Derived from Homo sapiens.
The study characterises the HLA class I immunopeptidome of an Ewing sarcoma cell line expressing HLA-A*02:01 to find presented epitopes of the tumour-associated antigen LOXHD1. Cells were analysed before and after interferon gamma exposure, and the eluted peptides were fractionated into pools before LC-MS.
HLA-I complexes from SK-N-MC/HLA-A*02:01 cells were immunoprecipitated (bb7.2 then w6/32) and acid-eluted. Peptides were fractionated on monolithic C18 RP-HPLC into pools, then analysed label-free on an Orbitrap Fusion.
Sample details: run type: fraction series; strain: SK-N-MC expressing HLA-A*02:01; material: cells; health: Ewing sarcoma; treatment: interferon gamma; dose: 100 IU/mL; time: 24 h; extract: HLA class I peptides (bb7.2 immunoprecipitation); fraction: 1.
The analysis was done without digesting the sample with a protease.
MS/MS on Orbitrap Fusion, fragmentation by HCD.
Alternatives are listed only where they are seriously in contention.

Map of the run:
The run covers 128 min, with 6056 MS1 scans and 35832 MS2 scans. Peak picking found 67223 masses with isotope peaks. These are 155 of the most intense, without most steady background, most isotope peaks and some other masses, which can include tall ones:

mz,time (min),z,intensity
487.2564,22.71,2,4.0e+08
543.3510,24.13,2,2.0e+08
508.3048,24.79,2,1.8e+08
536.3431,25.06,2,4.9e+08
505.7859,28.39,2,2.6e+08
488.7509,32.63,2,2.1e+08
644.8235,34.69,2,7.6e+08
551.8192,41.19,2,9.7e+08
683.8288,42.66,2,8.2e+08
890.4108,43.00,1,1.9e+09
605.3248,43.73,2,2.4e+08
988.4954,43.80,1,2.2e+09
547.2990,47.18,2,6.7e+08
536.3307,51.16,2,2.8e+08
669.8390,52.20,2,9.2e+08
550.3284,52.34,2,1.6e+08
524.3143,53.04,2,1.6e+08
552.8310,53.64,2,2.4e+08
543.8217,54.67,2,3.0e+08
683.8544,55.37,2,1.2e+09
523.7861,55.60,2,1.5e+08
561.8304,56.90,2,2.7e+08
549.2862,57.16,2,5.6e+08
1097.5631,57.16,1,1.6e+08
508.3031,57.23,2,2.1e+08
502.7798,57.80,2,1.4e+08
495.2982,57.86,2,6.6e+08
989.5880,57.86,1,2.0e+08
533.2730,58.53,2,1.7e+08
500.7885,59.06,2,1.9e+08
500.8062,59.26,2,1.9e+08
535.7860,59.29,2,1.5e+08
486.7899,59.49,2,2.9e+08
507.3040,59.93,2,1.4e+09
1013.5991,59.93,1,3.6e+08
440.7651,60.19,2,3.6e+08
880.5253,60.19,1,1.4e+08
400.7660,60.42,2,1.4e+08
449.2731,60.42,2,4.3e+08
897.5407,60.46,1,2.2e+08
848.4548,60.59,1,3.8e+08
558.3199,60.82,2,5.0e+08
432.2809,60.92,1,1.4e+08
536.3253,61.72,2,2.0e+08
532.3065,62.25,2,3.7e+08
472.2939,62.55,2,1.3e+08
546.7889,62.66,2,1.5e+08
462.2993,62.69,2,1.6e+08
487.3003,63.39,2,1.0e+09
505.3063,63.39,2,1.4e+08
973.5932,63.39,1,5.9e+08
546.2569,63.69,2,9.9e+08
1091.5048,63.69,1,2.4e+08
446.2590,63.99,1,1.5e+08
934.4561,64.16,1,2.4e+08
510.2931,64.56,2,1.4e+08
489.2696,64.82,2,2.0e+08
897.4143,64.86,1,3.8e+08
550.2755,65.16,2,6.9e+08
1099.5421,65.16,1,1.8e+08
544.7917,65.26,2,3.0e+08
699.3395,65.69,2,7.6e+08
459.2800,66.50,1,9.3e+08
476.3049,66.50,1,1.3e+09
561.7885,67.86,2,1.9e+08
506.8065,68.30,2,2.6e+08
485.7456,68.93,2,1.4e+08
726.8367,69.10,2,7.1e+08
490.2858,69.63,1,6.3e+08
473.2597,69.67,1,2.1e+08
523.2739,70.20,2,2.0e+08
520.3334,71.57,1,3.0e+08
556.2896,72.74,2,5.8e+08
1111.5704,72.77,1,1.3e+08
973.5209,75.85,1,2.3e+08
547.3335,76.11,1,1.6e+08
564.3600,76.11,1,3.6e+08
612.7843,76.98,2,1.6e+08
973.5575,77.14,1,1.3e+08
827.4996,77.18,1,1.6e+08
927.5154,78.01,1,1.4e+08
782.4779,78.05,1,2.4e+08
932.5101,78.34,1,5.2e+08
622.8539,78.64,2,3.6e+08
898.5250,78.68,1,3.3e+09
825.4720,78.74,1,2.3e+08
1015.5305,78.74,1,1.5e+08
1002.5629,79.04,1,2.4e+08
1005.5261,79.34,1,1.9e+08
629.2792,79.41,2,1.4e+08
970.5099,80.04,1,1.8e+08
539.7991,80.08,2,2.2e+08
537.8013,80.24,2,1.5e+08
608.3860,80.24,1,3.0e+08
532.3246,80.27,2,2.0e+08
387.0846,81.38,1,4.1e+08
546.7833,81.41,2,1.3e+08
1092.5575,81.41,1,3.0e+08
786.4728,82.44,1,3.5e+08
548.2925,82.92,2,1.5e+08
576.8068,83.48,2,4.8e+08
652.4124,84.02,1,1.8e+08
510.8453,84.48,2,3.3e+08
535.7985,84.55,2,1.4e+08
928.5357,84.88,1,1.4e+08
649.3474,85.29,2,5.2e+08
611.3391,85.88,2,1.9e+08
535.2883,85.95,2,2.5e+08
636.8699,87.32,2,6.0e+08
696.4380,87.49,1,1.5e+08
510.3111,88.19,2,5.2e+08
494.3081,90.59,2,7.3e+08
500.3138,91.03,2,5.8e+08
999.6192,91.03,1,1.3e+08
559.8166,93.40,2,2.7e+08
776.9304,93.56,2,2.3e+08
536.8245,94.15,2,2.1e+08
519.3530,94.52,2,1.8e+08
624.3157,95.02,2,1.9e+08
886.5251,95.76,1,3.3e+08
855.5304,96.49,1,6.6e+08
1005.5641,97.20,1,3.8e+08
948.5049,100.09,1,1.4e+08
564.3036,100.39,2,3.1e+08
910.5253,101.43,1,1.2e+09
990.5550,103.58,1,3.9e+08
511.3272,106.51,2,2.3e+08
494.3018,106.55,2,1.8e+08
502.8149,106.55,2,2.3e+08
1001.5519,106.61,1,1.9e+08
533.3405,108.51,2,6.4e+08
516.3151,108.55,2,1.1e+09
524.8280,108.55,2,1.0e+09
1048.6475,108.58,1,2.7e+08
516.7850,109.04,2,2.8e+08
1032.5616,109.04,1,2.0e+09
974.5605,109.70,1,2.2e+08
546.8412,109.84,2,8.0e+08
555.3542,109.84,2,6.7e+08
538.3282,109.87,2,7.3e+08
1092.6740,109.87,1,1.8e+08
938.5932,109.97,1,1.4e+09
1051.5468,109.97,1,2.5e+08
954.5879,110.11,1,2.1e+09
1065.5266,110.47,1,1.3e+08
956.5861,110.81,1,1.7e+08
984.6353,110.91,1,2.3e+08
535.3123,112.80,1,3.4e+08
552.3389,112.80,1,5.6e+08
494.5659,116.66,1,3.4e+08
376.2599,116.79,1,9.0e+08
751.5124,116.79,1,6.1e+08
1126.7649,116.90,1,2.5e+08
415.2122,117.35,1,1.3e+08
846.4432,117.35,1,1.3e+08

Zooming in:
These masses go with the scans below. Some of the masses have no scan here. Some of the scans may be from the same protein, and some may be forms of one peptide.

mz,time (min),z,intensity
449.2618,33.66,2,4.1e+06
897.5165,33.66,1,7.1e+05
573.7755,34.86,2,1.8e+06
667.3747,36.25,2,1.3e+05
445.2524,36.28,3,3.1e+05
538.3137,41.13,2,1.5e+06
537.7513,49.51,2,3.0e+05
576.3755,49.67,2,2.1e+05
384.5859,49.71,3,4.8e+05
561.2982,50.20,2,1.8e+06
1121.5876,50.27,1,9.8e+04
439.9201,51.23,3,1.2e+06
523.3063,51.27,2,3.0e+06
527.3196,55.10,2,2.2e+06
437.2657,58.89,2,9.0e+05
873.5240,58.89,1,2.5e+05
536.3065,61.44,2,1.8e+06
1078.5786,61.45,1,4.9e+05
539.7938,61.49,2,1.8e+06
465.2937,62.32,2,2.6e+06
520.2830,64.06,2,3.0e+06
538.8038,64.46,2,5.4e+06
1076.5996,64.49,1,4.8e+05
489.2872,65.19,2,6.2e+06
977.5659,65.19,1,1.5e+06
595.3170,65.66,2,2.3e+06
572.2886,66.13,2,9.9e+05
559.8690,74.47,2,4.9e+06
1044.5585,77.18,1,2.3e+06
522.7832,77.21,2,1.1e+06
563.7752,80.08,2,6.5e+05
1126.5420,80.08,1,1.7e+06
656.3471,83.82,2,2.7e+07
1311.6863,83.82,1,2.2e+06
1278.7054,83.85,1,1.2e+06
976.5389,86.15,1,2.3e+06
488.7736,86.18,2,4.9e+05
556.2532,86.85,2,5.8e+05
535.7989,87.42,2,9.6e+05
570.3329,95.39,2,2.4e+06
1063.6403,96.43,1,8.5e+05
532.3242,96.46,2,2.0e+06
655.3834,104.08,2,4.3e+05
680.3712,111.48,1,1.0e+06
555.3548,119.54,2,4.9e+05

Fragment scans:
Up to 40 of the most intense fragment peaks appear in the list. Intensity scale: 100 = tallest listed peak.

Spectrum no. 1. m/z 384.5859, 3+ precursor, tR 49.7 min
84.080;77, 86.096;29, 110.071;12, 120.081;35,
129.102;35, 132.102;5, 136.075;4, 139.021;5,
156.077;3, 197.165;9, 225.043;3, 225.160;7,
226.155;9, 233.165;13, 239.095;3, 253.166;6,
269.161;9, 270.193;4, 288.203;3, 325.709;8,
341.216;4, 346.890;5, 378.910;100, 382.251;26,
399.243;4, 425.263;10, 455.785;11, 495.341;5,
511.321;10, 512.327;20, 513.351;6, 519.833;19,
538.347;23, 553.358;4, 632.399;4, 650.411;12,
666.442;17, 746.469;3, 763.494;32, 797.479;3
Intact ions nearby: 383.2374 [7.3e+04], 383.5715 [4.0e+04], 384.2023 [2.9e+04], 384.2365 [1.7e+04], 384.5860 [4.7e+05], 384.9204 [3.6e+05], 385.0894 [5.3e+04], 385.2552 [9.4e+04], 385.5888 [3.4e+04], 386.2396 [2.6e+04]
Proposed peptides:
1. KLFPKLRHL | 0.95
Explained peaks:
immonium K-NH3: 84.080
immonium L/I: 86.096
immonium H: 110.071
immonium F: 120.081
y1: 132.102
b2-NH3: 225.160
PK internal: 226.155
y2: 269.161
LR internal: 270.193
parent-NH3 3+: 378.910
y6 2+: 382.251
y3: 425.263
y7 2+: 455.785
PKLR internal: 495.341
y8 2+: 512.327
y4: 538.347
PKLRH internal: 632.399
y5: 666.442
y6-NH3: 746.469
y6: 763.494

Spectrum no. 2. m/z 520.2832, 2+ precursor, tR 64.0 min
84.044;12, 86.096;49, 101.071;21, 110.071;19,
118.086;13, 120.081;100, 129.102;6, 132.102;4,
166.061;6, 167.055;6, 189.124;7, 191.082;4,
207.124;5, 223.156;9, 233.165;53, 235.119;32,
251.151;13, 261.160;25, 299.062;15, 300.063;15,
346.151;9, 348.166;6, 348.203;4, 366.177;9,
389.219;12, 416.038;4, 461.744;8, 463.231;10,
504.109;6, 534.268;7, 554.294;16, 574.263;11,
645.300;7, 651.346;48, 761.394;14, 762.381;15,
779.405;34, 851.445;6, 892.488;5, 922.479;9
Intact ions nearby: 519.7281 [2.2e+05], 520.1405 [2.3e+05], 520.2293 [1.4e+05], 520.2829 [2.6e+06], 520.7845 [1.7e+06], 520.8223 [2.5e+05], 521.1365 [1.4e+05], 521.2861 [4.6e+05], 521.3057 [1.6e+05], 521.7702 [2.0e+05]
Proposed peptides:
1. FLQPHLDAV | 0.99
Explained peaks:
immonium Q-NH3: 84.044
immonium L/I: 86.096
immonium Q: 101.071
immonium H: 110.071
y1: 118.086
immonium F: 120.081
y2: 189.124
PH-CO internal: 207.124
HL-CO internal: 223.156
a2: 233.165
PH internal: 235.119
HL internal: 251.151
b2: 261.160
PHL internal: 348.203
HLD internal: 366.177
b3: 389.219
b8 2+: 461.744
PHLD internal: 463.231
PHLDA internal: 534.268
y5: 554.294
y6: 651.346
y7-H2O: 761.394
y7-NH3: 762.381
y7: 779.405
b7: 851.445
y8: 892.488
b8: 922.479

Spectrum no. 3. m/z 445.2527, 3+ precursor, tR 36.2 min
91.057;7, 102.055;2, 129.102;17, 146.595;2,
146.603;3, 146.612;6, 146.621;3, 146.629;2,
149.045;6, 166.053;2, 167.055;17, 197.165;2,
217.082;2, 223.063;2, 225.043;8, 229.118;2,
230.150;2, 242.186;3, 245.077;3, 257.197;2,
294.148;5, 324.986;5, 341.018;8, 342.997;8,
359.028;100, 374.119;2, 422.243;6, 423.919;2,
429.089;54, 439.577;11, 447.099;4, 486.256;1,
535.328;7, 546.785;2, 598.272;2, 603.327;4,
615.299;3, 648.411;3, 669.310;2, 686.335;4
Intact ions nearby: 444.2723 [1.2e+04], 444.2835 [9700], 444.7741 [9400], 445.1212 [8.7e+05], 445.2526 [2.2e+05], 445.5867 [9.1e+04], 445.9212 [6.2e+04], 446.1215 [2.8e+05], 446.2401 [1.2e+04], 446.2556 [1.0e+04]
Proposed peptides:
1. KLDEEALLKKM[+15.9949] | 0.99
Explained peaks:
immonium E: 102.055
y1: 166.053
y2-CH4SO: 230.150
b2: 242.186
y2: 294.148
y3: 422.243
parent-CH4SO 3+: 423.919
parent-NH3 3+: 439.577
b4: 486.256
y4: 535.328
y9 2+: 546.785
b5-NH3: 598.272
y10 2+: 603.327
b5: 615.299
y5: 648.411
b6-NH3: 669.310
b6: 686.335

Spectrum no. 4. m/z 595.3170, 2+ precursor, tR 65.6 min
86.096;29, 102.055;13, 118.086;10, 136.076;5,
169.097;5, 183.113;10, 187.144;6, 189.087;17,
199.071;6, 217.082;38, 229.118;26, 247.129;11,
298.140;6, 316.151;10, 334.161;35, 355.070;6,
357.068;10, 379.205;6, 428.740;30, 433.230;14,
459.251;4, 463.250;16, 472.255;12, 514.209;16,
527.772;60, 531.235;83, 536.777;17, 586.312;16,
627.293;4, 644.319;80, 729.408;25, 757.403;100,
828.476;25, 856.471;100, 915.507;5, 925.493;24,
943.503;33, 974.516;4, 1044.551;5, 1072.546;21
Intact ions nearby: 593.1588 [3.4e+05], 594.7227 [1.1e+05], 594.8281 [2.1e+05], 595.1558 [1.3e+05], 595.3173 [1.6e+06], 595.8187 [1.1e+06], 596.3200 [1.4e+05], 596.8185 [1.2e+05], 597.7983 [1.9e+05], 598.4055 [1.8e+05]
Proposed peptides:
1. RQMDIIVSEV | 0.99
Explained peaks:
immonium L/I: 86.096
immonium E: 102.055
y1: 118.086
SE-CO internal: 189.087
SE-H2O internal: 199.071
SE internal: 217.082
y2-H2O: 229.118
y2: 247.129
y3-H2O: 316.151
y3: 334.161
b6 2+: 379.205
b7 2+: 428.740
y4: 433.230
b8-H2O 2+: 463.250
b8 2+: 472.255
b4-NH3: 514.209
b9-H2O 2+: 527.772
b4: 531.235
b9 2+: 536.777
parent-H2O 2+: 586.312
b5-NH3: 627.293
b5: 644.319
a6: 729.408
b6: 757.403
a7: 828.476
b7: 856.471
a8: 915.507
b8-H2O: 925.493
b8: 943.503
a9: 1044.551
b9: 1072.546

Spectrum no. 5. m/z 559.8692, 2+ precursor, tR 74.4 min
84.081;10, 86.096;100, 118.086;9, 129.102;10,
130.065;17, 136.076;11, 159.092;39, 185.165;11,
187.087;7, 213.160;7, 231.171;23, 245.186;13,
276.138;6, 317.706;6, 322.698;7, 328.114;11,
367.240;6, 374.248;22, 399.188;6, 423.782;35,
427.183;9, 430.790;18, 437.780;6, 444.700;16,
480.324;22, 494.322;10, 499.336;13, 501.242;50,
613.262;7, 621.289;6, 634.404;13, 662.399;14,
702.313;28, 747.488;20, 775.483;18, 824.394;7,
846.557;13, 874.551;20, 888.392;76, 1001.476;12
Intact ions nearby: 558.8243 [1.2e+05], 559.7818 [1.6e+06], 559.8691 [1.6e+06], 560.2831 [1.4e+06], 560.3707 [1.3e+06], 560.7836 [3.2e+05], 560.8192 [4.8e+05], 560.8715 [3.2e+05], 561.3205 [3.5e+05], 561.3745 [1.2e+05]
Proposed peptides:
1. RLTKYIVLL | 0.95
Explained peaks:
immonium K-NH3: 84.081
immonium L/I: 86.096
immonium Y: 136.076
y2: 245.186
b5-H2O 2+: 322.698
b7 2+: 437.780
b8 2+: 494.322
b4: 499.336
a5: 634.404
b5: 662.399
a6: 747.488
b6: 775.483
a7: 846.557
b7: 874.551

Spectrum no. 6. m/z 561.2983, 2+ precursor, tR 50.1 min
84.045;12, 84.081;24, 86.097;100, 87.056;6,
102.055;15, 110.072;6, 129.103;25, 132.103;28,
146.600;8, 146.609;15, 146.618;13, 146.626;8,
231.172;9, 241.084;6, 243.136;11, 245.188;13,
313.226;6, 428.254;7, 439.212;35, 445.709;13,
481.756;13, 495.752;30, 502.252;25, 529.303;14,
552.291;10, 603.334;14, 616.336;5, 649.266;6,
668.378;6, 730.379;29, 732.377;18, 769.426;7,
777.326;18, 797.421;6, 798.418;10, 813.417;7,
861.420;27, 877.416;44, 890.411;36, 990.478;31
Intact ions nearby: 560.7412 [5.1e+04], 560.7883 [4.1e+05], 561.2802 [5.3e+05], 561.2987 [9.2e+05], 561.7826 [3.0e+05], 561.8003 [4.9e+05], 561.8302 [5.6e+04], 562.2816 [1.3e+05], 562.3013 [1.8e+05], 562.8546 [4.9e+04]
Proposed peptides:
1. KIADTSNM[+15.9949]LL | 0.99
Explained peaks:
immonium K-NH3: 84.081
immonium L/I: 86.097
immonium N: 87.056
y1: 132.103
y2: 245.188
b3: 313.226
b4: 428.254
b8 2+: 439.212
b9 2+: 495.752
b5: 529.303
parent-H2O 2+: 552.291
b6: 616.336
b7: 730.379
b8-CH4SO: 813.417
b8: 877.416

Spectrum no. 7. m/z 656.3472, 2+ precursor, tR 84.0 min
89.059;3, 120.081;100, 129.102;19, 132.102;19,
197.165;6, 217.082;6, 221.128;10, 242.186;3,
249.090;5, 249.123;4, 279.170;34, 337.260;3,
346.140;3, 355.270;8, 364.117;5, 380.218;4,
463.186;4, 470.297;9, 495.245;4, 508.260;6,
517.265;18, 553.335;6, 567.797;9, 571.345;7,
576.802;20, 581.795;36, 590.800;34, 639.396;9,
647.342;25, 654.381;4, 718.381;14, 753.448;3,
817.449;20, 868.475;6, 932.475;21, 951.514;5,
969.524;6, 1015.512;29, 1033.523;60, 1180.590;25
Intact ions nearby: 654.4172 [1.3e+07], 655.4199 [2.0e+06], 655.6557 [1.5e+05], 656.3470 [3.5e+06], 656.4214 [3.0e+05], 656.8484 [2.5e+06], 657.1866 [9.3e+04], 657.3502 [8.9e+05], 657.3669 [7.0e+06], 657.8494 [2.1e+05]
Proposed peptides:
1. KLLDTM[+15.9949]VDTFL | 0.99
Explained peaks:
immonium F: 120.081
y1: 132.102
DT internal: 217.082
TF-CO internal: 221.128
b2: 242.186
TM[+15.9949] internal: 249.090
TF internal: 249.123
y2: 279.170
b3-H2O: 337.260
b3: 355.270
DTM[+15.9949] internal: 364.117
y3: 380.218
DTM[+15.9949]V internal: 463.186
b4: 470.297
y4: 495.245
b9-H2O 2+: 508.260
b9 2+: 517.265
b5-H2O: 553.335
b5: 571.345
b10-H2O 2+: 581.795
b10 2+: 590.800
parent-H2O 2+: 647.342
b6-CH4SO: 654.381
b6: 718.381
b7-CH4SO: 753.448
b7: 817.449
b8-CH4SO: 868.475
b8: 932.475
b9-CH4SO: 969.524
b9-H2O: 1015.512
b9: 1033.523
b10: 1180.590

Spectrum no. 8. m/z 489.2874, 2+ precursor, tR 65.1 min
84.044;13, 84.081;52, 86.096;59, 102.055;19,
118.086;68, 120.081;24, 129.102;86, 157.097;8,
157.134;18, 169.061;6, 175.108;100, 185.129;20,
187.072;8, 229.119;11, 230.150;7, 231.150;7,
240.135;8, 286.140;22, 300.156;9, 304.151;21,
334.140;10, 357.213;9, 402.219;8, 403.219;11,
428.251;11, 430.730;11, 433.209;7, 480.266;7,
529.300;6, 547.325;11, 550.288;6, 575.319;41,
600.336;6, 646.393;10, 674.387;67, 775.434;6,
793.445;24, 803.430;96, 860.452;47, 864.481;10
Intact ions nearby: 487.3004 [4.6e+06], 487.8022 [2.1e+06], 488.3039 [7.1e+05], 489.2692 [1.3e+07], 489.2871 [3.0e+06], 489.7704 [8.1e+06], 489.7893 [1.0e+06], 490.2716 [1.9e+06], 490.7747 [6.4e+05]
Proposed peptides:
1. IADATKIFV | 0.95
Explained peaks:
immonium K-NH3: 84.081
immonium L/I: 86.096
y1: 118.086
immonium F: 120.081
a2: 157.134
b2: 185.129
b3: 300.156
b7 2+: 357.213
b6: 600.336
y7-H2O: 775.434
y7: 793.445
y8: 864.481
Looks chimeric with: KLDAFVEGV (2+), giving y2 175.108, y3 304.151, y4 403.219, b4 428.251, y5 550.288, b5 575.319, b6 674.387, b7 803.430, b8 860.452

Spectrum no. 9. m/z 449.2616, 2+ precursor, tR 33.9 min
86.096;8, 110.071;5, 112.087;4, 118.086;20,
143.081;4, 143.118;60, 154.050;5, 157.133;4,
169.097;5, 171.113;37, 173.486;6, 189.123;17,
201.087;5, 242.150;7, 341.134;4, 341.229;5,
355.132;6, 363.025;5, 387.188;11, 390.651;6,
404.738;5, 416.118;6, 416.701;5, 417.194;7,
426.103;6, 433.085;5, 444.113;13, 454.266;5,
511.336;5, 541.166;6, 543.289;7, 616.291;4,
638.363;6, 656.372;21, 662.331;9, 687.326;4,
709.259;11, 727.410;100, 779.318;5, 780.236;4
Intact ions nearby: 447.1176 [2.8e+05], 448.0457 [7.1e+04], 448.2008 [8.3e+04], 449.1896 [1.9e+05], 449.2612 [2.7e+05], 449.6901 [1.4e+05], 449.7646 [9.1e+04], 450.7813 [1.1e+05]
Proposed peptides:
1. AVALRPAEA | 0.99
Explained peaks:
immonium L/I: 86.096
immonium R-NH3: 112.087
a2: 143.118
PA internal: 169.097
b2: 171.113
y2-H2O: 201.087
b3: 242.150
ALR internal: 341.229
y4: 387.188
b8 2+: 404.738
b5: 511.336
y5: 543.289
y6-H2O: 638.363
y6: 656.372
y7: 727.410

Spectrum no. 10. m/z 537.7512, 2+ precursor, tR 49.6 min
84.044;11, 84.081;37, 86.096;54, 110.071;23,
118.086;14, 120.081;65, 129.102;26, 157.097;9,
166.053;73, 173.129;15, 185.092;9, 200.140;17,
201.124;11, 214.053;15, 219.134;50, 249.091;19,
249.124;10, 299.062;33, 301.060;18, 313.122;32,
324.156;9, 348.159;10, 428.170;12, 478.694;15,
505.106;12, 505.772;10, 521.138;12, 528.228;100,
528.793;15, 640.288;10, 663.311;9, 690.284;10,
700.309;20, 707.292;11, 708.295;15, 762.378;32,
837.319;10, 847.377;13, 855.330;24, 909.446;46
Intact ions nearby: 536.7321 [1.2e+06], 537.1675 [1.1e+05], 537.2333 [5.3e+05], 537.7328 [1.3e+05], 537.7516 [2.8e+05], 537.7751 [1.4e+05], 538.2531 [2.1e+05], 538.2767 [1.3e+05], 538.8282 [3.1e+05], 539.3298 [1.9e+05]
Proposed peptides:
1. KSFEGNVFM[+15.9949] | 0.90
Explained peaks:
immonium E-H2O: 84.044
immonium K-NH3: 84.081
immonium F: 120.081
y1: 166.053
y2-CH4SO: 249.124
y2: 313.122
b6: 663.311
b7: 762.378
b8: 909.446

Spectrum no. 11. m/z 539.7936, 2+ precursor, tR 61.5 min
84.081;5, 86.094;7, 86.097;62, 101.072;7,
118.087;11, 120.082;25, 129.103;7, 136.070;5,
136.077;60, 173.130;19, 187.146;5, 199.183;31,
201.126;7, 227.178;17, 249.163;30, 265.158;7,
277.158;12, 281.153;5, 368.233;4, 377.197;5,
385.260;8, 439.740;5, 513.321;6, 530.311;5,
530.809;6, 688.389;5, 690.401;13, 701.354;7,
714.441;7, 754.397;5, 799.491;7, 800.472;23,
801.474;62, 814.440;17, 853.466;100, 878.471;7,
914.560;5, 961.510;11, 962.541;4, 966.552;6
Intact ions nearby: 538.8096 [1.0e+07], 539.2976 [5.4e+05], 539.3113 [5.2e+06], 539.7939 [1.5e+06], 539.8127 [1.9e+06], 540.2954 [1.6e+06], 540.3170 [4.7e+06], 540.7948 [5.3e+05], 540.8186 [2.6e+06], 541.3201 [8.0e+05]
Proposed peptides:
1. SLQEKDIFV | 0.99
Explained peaks:
immonium K-NH3: 84.081
immonium L/I: 86.097
immonium Q: 101.072
y1: 118.087
immonium F: 120.082
a2: 173.130
b2: 201.126
y2: 265.158
y7 2+: 439.740
b6: 701.354
b7: 814.440
y7: 878.471
b8: 961.510
Looks chimeric with: LIYGRPVYV (2+), giving b2 227.178, y2 281.153, y6 690.401, b7 799.491, y7 853.466, y8 966.552

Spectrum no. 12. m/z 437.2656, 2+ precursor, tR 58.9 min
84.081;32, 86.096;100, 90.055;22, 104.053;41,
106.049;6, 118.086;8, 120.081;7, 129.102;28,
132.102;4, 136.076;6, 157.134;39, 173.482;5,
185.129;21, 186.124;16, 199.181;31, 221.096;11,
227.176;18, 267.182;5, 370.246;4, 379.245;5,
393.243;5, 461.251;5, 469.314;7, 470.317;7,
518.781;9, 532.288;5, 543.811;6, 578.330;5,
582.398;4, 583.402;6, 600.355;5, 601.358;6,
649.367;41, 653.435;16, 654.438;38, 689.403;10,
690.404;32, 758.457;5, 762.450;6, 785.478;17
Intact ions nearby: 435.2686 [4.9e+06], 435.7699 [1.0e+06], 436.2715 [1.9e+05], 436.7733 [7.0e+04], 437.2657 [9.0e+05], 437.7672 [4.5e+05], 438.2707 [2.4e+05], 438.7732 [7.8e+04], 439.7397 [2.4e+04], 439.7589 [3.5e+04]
Proposed peptides:
1. ALGKVLAMA | 0.99
Explained peaks:
immonium K-NH3: 84.081
immonium L/I: 86.096
y1: 90.055
immonium M: 104.053
a2: 157.134
b2: 185.129
GK internal: 186.124
y2: 221.096
b4: 370.246
b5: 469.314
b6: 582.398
b7: 653.435
y7: 689.403

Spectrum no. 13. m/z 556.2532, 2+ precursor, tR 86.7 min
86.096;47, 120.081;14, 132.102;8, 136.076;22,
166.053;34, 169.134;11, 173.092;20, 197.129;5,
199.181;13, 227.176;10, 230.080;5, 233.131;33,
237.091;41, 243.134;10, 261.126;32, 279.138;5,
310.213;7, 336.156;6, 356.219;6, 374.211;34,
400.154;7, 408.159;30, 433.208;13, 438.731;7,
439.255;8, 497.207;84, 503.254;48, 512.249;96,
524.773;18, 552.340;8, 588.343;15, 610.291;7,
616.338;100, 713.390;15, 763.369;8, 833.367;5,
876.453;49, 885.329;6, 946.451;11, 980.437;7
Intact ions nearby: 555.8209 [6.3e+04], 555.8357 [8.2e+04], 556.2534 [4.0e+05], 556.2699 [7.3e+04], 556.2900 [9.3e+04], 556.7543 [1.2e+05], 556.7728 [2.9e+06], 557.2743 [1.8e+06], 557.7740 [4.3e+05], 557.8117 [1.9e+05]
Proposed peptides:
1. LLFDNDDLM[+15.9949] | 0.65
Explained peaks:
immonium L/I: 86.096
immonium F: 120.081
y1: 166.053
a2: 199.181
b2: 227.176
y2-H2O: 261.126
y2: 279.138
b7: 833.367
y7: 885.329
b8: 946.451

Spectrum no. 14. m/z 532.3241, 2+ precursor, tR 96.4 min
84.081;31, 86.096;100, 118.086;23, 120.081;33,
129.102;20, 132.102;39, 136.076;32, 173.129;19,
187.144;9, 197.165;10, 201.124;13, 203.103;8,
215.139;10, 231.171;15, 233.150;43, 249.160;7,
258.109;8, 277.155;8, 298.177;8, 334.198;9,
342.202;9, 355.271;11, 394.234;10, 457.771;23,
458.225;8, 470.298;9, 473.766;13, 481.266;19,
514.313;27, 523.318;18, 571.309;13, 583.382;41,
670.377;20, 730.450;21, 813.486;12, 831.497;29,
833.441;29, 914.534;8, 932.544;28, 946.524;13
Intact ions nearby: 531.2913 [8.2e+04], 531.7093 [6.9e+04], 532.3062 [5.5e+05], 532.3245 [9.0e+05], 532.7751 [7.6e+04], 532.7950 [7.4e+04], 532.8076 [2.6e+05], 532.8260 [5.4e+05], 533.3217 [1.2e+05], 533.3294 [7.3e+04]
Proposed peptides:
1. KIIDIFTTL | 0.99
Explained peaks:
immonium K-NH3: 84.081
immonium L/I: 86.096
immonium F: 120.081
y1: 132.102
TT internal: 203.103
y2-H2O: 215.139
y2: 233.150
y3: 334.198
IID internal: 342.202
b3: 355.271
b8-H2O 2+: 457.771
b4: 470.298
y4: 481.266
parent-H2O 2+: 523.318
b5: 583.382
b6: 730.450
b7-H2O: 813.486
b7: 831.497
b8-H2O: 914.534
b8: 932.544
Looks chimeric with: TVEQIVYLV (2+), giving y1 118.086, b2 201.124, y2 231.171, y3 394.234, b4 458.225, b5 571.309, b6 670.377, b7 833.441, b8 946.524

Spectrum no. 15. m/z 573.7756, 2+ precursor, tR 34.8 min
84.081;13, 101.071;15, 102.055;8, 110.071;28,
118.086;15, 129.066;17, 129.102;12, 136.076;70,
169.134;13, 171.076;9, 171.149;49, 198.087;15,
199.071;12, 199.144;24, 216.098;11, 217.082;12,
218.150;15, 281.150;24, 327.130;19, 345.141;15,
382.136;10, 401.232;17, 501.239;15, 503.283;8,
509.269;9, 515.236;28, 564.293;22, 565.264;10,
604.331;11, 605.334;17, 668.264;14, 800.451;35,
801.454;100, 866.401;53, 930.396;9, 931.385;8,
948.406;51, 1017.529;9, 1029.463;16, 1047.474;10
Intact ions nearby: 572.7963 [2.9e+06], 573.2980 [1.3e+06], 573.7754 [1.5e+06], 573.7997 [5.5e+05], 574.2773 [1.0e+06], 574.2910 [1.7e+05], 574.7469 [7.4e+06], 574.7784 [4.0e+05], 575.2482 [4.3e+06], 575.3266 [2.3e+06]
Proposed peptides:
1. VVDEHTGQYV | 0.90
Explained peaks:
immonium Q: 101.071
immonium E: 102.055
immonium H: 110.071
y1: 118.086
immonium Y: 136.076
a2: 171.149
b2: 199.144
y2: 281.150
DEH internal: 382.136
b9 2+: 515.236
parent-NH3 2+: 565.264
b8: 866.401
y8-H2O: 930.396
y8-NH3: 931.385
y8: 948.406
b9: 1029.463
y9: 1047.474

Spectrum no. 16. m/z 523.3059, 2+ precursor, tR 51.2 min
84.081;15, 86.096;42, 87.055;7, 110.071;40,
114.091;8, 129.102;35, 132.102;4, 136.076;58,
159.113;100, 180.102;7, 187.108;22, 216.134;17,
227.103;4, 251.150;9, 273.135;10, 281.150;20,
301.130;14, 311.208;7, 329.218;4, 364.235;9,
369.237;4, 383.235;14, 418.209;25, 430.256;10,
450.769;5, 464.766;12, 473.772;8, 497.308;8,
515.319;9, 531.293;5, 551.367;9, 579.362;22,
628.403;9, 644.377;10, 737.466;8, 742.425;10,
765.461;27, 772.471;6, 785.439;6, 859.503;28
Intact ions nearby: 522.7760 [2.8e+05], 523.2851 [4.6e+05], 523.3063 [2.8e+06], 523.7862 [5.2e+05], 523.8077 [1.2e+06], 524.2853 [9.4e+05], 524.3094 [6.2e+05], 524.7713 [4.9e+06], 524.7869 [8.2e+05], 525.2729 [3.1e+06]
Proposed peptides:
1. SVSKLIHYV | 0.99
Explained peaks:
immonium K-NH3: 84.081
immonium L/I: 86.096
immonium H: 110.071
immonium Y: 136.076
a2: 159.113
b2: 187.108
SK internal: 216.134
IH internal: 251.150
HY-CO internal: 273.135
y2: 281.150
HY internal: 301.130
SKL-H2O internal: 311.208
SKL internal: 329.218
LIH internal: 364.235
b7 2+: 383.235
y3: 418.209
y7 2+: 430.256
b8 2+: 464.766
b5-H2O: 497.308
b5: 515.319
y4: 531.293
b6: 628.403
y5: 644.377
a7: 737.466
b7: 765.461
y6: 772.471
y7: 859.503

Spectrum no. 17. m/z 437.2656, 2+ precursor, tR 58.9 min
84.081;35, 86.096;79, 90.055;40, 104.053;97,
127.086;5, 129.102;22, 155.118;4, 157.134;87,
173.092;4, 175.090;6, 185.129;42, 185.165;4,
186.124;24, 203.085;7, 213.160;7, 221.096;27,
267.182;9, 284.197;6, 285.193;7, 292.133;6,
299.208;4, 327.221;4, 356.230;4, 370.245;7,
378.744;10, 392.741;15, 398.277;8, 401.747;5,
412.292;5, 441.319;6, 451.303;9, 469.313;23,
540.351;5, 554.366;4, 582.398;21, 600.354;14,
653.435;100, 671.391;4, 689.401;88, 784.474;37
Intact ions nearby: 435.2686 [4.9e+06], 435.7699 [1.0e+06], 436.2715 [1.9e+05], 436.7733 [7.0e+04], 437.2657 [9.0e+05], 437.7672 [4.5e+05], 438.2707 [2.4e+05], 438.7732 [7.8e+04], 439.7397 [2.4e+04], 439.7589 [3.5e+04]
Same precursor as scan 12 and at about the same time. Recurring here: scan 12's b2, b4, b5, b6, b7, y1, y2 and y7.
Proposed peptides:
1. ALGKVLAMA | 0.99
Explained peaks:
immonium K-NH3: 84.081
immonium L/I: 86.096
y1: 90.055
immonium M: 104.053
a2: 157.134
b2: 185.129
VL-CO internal: 185.165
GK internal: 186.124
y2-H2O: 203.085
VL internal: 213.160
y2: 221.096
VLA internal: 284.197
GKV internal: 285.193
y3: 292.133
LGK internal: 299.208
b7 2+: 327.221
b4: 370.245
b8 2+: 392.741
LGKV internal: 398.277
y8 2+: 401.747
KVLA internal: 412.292
a5: 441.319
b5-H2O: 451.303
b5: 469.313
b6: 582.398
b7: 653.435
y7: 689.401
b8: 784.474

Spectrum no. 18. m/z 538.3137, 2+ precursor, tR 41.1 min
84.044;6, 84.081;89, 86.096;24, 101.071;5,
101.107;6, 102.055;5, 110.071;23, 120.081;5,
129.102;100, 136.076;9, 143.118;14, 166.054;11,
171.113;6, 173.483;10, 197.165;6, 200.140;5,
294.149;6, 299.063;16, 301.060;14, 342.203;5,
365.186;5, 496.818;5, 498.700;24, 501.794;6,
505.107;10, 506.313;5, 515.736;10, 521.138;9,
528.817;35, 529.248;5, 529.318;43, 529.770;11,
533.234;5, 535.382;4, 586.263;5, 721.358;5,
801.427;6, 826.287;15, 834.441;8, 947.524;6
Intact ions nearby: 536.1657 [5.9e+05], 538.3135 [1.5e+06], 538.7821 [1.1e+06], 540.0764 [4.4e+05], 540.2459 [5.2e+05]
Proposed peptides:
1. KLLDLQAKM[+15.9949] | 0.99
Explained peaks:
immonium Q-NH3: 84.044
immonium K-NH3: 84.081
immonium L/I: 86.096
immonium Q: 101.071
a1: 101.107
y1-CH4SO: 102.055
y1: 166.054
y2: 294.149
y3: 365.186
parent-CH4SO 2+: 506.313
y6: 721.358
y7: 834.441
y8: 947.524

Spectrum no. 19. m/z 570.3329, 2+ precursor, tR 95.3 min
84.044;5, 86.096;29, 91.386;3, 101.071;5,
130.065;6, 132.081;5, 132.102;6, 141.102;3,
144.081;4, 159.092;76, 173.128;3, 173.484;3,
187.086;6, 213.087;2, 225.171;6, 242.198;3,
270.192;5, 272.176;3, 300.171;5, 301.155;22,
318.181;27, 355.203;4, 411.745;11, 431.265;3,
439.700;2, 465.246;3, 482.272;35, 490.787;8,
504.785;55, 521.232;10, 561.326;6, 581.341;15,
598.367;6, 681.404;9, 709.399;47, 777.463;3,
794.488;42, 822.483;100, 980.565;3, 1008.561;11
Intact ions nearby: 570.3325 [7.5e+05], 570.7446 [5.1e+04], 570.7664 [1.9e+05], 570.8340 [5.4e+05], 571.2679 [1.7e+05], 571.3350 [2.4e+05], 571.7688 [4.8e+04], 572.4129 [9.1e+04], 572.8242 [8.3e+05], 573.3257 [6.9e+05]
Proposed peptides:
1. RLPDVQLWL | 0.99
Explained peaks:
immonium Q-NH3: 84.044
immonium L/I: 86.096
immonium Q: 101.071
y1: 132.102
immonium W: 159.092
PD internal: 213.087
a2: 242.198
b2: 270.192
y2-H2O: 300.171
y2: 318.181
b6 2+: 355.203
b7 2+: 411.745
y3: 431.265
b4-NH3: 465.246
b4: 482.272
b8 2+: 504.785
parent-H2O 2+: 561.326
b5: 581.341
a6: 681.404
b6: 709.399
a7: 794.488
b7: 822.483
a8: 980.565
b8: 1008.561

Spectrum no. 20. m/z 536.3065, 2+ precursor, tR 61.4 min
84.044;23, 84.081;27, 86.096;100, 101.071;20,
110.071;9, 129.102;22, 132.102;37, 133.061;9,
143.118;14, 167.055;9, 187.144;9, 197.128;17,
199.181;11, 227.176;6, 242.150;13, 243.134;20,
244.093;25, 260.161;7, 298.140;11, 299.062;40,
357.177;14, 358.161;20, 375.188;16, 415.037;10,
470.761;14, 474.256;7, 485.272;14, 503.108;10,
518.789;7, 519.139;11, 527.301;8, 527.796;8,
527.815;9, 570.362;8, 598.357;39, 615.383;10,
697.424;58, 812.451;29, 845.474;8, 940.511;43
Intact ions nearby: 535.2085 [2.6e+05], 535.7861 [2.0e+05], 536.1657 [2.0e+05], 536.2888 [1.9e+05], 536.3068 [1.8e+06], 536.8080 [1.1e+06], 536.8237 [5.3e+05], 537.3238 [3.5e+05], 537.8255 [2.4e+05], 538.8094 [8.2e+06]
Proposed peptides:
1. KLNEIVDQI | 0.75
2. DKIIGAVDQI | 0.15
3. KALVEGVDQL | 0.05
Different peptides fit this precursor.
Explained peaks (best match):
immonium E-H2O: 84.044
immonium K-NH3: 84.081
immonium L/I: 86.096
immonium Q: 101.071
y1: 132.102
y2-H2O: 242.150
y2-NH3: 243.134
NE internal: 244.093
y2: 260.161
y3-H2O: 357.177
y3-NH3: 358.161
y3: 375.188
b8 2+: 470.761
y4: 474.256
b4: 485.272
parent-H2O 2+: 527.301
parent-NH3 2+: 527.796
a5: 570.362
b5: 598.357
b6: 697.424
b7: 812.451
b8: 940.511

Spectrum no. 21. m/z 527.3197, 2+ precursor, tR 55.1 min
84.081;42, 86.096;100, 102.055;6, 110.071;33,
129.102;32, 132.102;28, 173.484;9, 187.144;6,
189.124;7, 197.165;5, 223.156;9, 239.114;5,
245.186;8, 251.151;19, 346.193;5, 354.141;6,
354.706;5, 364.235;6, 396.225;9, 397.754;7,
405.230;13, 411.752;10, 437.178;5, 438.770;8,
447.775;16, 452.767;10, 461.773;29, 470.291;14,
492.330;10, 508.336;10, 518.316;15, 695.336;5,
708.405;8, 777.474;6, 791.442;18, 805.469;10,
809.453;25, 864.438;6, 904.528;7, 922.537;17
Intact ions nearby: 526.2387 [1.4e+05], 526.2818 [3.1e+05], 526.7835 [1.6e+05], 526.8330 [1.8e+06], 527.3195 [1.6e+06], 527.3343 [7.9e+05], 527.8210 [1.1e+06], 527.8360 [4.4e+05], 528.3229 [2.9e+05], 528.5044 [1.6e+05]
Proposed peptides:
1. KLLHTDTLL | 0.99
Explained peaks:
immonium K-NH3: 84.081
immonium L/I: 86.096
immonium H: 110.071
y1: 132.102
LH-CO internal: 223.156
HT internal: 239.114
y2: 245.186
LH internal: 251.151
b6-NH3 2+: 346.193
HTD internal: 354.141
b6 2+: 354.706
LLH internal: 364.235
b7-H2O 2+: 396.225
b7 2+: 405.230
b8-H2O 2+: 452.767
b8 2+: 461.773
b4: 492.330
parent-H2O 2+: 518.316
b6: 708.405
b7-H2O: 791.442
b7: 809.453
b8-H2O: 904.528
b8: 922.537

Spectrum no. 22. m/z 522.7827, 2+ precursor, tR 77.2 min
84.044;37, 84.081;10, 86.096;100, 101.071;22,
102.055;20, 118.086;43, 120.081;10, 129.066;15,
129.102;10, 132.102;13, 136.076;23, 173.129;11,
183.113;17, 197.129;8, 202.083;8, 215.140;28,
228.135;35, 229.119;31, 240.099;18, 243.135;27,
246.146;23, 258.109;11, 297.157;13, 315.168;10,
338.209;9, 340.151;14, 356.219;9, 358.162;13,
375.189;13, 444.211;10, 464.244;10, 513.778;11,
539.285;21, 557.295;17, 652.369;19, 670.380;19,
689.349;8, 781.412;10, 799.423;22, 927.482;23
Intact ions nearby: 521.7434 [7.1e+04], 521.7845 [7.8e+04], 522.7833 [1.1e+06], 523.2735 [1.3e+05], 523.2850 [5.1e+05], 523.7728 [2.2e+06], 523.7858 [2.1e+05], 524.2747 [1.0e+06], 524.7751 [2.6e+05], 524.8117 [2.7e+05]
Proposed peptides:
1. ELINSIEQV | 0.99
Explained peaks:
immonium E-H2O: 84.044
immonium L/I: 86.096
immonium Q: 101.071
a1: 102.055
y1: 118.086
NS internal: 202.083
a2: 215.140
y2-H2O: 228.135
y2-NH3: 229.119
EQ-H2O internal: 240.099
b2: 243.135
y2: 246.146
EQ internal: 258.109
INS-H2O internal: 297.157
INS internal: 315.168
b3-H2O: 338.209
b3: 356.219
y3-NH3: 358.162
y3: 375.189
NSIE internal: 444.211
parent-H2O 2+: 513.778
b5-H2O: 539.285
b5: 557.295
b6-H2O: 652.369
b6: 670.380
y6: 689.349
b7-H2O: 781.412
b7: 799.423
b8: 927.482

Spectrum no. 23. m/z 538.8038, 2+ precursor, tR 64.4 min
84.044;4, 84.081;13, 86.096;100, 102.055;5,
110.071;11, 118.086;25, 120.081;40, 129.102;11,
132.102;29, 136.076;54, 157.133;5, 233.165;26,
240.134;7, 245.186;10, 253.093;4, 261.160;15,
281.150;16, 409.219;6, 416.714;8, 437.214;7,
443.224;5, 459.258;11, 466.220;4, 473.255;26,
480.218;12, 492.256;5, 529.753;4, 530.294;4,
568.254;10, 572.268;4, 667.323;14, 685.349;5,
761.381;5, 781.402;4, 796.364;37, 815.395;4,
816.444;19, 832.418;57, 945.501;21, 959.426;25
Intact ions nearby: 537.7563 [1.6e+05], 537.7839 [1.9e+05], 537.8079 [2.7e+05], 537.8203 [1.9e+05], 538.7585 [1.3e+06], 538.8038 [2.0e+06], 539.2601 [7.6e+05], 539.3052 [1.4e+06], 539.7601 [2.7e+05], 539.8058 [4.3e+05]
Proposed peptides:
1. FLEKENALL | 0.90
2. LFEKGEQLL | 0.05
Different peptides fit this precursor.
Explained peaks (best match):
immonium E-H2O: 84.044
immonium K-NH3: 84.081
immonium L/I: 86.096
immonium E: 102.055
immonium F: 120.081
y1: 132.102
a2: 233.165
y2: 245.186
b2: 261.160
b7 2+: 416.714
KENA internal: 443.224
b8 2+: 473.255
parent-NH3 2+: 530.294
b6: 761.381
b7-NH3: 815.395
y7: 816.444
b7: 832.418
b8: 945.501
Looks chimeric with: ALDHMVEYV (2+), giving y1 118.086, y2 281.150, b4 437.214, b5 568.254, b6 667.323, b7 796.364, b8 959.426

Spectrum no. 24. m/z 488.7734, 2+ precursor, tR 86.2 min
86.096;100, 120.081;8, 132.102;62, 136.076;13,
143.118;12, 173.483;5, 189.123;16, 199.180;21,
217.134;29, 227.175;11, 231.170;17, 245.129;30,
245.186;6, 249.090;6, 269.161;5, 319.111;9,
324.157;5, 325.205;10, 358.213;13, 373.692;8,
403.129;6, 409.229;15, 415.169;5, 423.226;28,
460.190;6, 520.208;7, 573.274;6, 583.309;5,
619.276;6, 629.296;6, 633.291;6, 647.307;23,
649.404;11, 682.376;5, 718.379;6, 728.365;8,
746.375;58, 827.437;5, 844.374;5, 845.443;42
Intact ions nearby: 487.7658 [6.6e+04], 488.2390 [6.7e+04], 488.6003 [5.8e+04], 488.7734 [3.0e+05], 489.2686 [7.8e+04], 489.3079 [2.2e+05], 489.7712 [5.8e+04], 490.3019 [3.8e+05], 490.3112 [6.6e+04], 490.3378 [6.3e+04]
Proposed peptides:
1. LLGDTM[+15.9949]VVL | 0.99
Explained peaks:
immonium L/I: 86.096
y1: 132.102
a2: 199.180
b2: 227.175
y2: 231.170
TM[+15.9949] internal: 249.090
b6-CH4SO: 583.309
b6-H2O: 629.296
b6: 647.307
b7-CH4SO: 682.376
a7: 718.379
b7-H2O: 728.365
b7: 746.375
b8-H2O: 827.437
b8: 845.443

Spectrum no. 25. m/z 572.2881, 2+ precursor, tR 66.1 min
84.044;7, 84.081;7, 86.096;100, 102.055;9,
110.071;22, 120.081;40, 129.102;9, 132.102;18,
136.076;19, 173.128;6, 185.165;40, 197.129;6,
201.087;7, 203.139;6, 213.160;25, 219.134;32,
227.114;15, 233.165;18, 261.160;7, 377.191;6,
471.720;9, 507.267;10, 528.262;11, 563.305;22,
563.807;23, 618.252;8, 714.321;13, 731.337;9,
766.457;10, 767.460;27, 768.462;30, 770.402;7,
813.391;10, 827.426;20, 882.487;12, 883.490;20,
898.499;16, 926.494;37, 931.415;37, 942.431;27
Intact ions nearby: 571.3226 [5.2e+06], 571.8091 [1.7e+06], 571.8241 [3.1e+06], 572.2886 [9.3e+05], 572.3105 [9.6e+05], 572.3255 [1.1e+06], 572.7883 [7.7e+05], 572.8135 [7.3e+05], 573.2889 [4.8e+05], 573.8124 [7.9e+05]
Proposed peptides:
1. IVAEIEDFHA | 0.99
Explained peaks:
immonium E-H2O: 84.044
immonium L/I: 86.096
immonium E: 102.055
immonium H: 110.071
immonium F: 120.081
a2: 185.165
AE internal: 201.087
b2: 213.160
y2: 227.114
y5: 618.252
y6: 731.337
y8: 931.415

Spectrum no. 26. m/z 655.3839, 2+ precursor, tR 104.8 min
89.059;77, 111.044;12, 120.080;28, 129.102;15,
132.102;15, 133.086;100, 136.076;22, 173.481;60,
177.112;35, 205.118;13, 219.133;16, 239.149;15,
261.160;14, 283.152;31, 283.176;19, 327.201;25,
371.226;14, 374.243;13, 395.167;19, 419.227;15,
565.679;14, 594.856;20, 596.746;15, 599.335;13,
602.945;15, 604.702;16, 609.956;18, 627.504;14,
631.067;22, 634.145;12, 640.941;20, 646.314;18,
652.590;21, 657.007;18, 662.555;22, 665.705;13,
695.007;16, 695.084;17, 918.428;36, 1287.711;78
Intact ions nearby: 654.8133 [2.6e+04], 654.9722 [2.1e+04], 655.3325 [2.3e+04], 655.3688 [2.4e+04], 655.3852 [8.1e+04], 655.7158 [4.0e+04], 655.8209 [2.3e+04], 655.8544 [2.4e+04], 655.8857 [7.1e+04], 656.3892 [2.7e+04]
Proposed peptides: none found

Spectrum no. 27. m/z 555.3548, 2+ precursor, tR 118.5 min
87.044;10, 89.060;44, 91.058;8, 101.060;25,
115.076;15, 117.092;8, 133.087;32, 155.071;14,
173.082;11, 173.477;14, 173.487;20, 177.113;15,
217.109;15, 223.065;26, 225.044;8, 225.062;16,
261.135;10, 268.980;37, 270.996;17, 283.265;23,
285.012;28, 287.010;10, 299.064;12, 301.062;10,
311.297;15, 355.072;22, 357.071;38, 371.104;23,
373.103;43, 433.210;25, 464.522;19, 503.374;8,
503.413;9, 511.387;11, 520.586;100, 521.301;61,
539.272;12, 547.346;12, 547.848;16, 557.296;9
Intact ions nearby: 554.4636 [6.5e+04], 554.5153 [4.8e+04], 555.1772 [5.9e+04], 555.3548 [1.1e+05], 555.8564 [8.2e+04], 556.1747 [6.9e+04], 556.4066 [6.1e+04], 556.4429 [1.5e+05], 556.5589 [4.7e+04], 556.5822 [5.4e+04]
Proposed peptides: unassigned

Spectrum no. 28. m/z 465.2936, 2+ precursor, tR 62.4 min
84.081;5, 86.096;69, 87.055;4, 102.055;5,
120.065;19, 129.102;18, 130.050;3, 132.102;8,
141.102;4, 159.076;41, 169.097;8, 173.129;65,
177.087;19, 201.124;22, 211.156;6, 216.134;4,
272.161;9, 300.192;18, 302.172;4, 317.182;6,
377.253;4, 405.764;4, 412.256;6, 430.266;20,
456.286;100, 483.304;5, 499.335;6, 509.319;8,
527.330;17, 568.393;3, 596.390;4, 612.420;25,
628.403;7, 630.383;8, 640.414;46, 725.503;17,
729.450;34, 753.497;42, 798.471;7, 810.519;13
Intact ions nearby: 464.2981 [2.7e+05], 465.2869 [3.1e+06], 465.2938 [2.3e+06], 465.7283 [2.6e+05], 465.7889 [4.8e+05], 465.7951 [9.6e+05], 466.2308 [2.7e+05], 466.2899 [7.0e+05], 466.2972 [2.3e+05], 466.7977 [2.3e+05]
Proposed peptides:
1. SLVRAILGT | 0.95
Explained peaks:
immonium L/I: 86.096
y1-H2O: 102.055
y1: 120.065
y2-H2O: 159.076
a2: 173.129
y2: 177.087
b2: 201.124
y3-H2O: 272.161
b3: 300.192
b7 2+: 377.253
b8 2+: 405.764
a5: 499.335
b5-H2O: 509.319
b5: 527.330
a6: 612.420
b6: 640.414
a7: 725.503
b7: 753.497
b8: 810.519
Looks chimeric with: SLTSKIPAL (2+), giving y1 132.102, b3 302.172, y6 628.403, b6 630.383, y7 729.450, b8 798.471

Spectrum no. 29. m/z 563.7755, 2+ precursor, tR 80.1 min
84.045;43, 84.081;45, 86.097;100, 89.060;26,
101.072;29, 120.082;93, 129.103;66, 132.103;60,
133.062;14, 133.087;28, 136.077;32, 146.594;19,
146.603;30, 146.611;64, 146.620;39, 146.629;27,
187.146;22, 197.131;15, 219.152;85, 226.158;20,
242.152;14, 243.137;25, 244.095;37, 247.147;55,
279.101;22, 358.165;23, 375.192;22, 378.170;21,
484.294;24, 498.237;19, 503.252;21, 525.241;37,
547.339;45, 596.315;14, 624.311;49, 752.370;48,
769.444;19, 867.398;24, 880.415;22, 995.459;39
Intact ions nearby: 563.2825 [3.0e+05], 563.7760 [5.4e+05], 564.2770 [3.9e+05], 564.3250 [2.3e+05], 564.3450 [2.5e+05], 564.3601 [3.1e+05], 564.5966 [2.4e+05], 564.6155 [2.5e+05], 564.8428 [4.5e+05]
Proposed peptides:
1. FVYDVQDQL | 0.99
Explained peaks:
immonium Q-NH3: 84.045
immonium L/I: 86.097
immonium Q: 101.072
immonium F: 120.082
y1: 132.103
immonium Y: 136.077
a2: 219.152
y2-H2O: 242.152
y2-NH3: 243.137
QD internal: 244.095
b2: 247.147
YD internal: 279.101
y3-NH3: 358.165
y3: 375.192
VYD internal: 378.170
y4: 503.252
b4: 525.241
a5: 596.315
b5: 624.311
b6: 752.370
b7: 867.398
y7: 880.415
b8: 995.459

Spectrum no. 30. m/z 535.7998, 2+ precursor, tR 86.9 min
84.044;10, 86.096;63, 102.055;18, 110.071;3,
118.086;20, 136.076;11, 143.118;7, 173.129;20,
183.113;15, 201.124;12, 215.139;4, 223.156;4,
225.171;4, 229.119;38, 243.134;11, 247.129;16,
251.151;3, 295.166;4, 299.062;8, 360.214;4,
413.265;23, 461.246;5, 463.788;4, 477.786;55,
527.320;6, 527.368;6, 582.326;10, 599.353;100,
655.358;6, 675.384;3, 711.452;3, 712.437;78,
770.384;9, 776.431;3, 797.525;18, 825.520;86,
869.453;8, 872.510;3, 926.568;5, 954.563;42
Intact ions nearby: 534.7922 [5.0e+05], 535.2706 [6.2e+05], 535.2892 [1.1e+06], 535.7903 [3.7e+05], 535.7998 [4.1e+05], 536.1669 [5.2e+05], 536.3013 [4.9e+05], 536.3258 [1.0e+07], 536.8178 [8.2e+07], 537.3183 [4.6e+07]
Proposed peptides: unassigned

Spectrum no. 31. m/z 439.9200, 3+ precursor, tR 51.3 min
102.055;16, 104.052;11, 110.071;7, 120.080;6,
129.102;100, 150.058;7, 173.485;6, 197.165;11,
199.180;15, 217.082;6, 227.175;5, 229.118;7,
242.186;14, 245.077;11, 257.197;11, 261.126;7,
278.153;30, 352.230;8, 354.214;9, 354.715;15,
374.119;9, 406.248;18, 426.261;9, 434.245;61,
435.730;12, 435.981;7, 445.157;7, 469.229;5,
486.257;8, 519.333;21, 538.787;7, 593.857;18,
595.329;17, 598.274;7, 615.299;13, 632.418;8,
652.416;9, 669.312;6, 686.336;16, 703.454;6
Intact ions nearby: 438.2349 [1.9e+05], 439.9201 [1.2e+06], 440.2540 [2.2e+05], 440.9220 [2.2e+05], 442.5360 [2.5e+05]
Relative to scan 3, the neutral mass is about 16.00 Da lighter. Recurring here: scan 3's b2, b4, b5 and b6. Moved by the same mass: that scan's y1 to 150.058, y2 to 278.153, y3 to 406.248, y4 to 519.333, y5 to 632.418.
Proposed peptides:
1. KLDEEALLKKM | 0.99
Explained peaks:
immonium E: 102.055
immonium M: 104.052
y1: 150.058
LL-CO internal: 199.180
DE-CO internal: 217.082
LL internal: 227.175
LD internal: 229.118
b2: 242.186
DE internal: 245.077
KK internal: 257.197
y2-NH3: 261.126
y2: 278.153
y6 2+: 352.230
DEE internal: 374.119
y3: 406.248
parent-NH3 3+: 434.245
DEEA internal: 445.157
b4-NH3: 469.229
b4: 486.257
y4: 519.333
y9 2+: 538.787
y10 2+: 595.329
b5-NH3: 598.274
b5: 615.299
y5: 632.418
b6-NH3: 669.312
b6: 686.336
y6: 703.454

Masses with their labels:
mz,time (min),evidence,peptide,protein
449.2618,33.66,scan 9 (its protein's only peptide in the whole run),AVALRPAEA,MYDGF (rests on one peptide)
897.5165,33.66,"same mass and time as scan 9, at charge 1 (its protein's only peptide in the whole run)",AVALRPAEA,MYDGF (rests on one peptide)
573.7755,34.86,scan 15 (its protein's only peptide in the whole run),VVDEHTGQYV,AHI1 (rests on one peptide)
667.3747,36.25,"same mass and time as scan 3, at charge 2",KLDEEALLKKM[+15.9949],SART1
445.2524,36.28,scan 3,KLDEEALLKKM[+15.9949],SART1
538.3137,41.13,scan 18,KLLDLQAKM[+15.9949],CENPI
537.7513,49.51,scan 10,KSFEGNVFM[+15.9949],TMEM30A
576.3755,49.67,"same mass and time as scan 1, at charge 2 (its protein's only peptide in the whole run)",KLFPKLRHL,TATDN3 (rests on one peptide)
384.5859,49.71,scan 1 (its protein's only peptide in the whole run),KLFPKLRHL,TATDN3 (rests on one peptide)
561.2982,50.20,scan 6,KIADTSNM[+15.9949]LL,DSCC1
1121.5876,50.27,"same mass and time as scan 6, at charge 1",KIADTSNM[+15.9949]LL,DSCC1
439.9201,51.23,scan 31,KLDEEALLKKM,SART1
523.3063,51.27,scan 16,SVSKLIHYV,CENPI
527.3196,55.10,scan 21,KLLHTDTLL,HERC5
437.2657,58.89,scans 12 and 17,ALGKVLAMA,MEGF8
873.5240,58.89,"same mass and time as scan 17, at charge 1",ALGKVLAMA,MEGF8
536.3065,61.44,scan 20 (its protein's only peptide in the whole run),KLNEIVDQI (uncertain),"RWDD1, if the peptide is right (rests on one peptide)"
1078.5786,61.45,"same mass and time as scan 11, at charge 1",SLQEKDIFV,TYW1
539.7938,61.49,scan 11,SLQEKDIFV,TYW1
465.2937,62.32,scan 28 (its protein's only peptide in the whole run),SLVRAILGT,PRELID3A (rests on one peptide)
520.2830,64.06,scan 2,FLQPHLDAV,VPS50
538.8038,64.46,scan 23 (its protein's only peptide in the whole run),FLEKENALL,DBP (rests on one peptide)
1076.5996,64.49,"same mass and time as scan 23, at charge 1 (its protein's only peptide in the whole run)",FLEKENALL,DBP (rests on one peptide)
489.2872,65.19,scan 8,IADATKIFV,POLR2B
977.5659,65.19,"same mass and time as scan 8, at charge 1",IADATKIFV,POLR2B
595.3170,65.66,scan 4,RQMDIIVSEV,POLR2B
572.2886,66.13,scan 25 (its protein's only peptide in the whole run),IVAEIEDFHA,MAPK7 (rests on one peptide)
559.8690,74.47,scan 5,RLTKYIVLL,SLC30A5
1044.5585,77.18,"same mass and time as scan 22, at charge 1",ELINSIEQV,VPS50
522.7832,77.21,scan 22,ELINSIEQV,VPS50
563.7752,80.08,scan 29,FVYDVQDQL,DAPK1
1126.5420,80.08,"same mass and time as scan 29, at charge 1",FVYDVQDQL,DAPK1
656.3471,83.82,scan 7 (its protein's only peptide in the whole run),KLLDTM[+15.9949]VDTFL,PMF1 (rests on one peptide)
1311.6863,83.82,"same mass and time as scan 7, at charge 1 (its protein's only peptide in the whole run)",KLLDTM[+15.9949]VDTFL,PMF1 (rests on one peptide)
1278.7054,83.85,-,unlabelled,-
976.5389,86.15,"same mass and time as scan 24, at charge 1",LLGDTM[+15.9949]VVL,MEGF8
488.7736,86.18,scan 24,LLGDTM[+15.9949]VVL,MEGF8
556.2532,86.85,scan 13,LLFDNDDLM[+15.9949] (uncertain),"SLC30A5, if the peptide is right"
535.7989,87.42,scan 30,unlabelled,-
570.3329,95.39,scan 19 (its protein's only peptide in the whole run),RLPDVQLWL,INHBE (rests on one peptide)
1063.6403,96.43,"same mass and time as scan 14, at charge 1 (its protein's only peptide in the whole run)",KIIDIFTTL,DNAH5 (rests on one peptide)
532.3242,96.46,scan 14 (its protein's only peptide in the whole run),KIIDIFTTL,DNAH5 (rests on one peptide)
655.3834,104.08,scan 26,unlabelled,-
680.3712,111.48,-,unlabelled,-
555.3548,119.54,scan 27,unlabelled,-

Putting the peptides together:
- Scans 2 and 22: 2 peptides of Syndetin (VPS50, Q96JG6). These scans cover residues 52-60 and 745-753 of its 964 residues.
- Scans 4 and 8: 2 peptides of DNA-directed RNA polymerase II subunit RPB2 (POLR2B, P30876). These scans cover residues 561-569 and 592-601 of its 1174 residues.
- Scans 12, 17 and 24: 2 peptides of Multiple epidermal growth factor-like domains protein 8 (MEGF8, Q7Z7M0). These scans cover residues 2-10 and 1792-1800 of its 2845 residues.
- Scans 16 and 18: 2 peptides of Centromere protein I (CENPI, Q92674). These scans cover residues 221-229 and 532-540 of its 756 residues.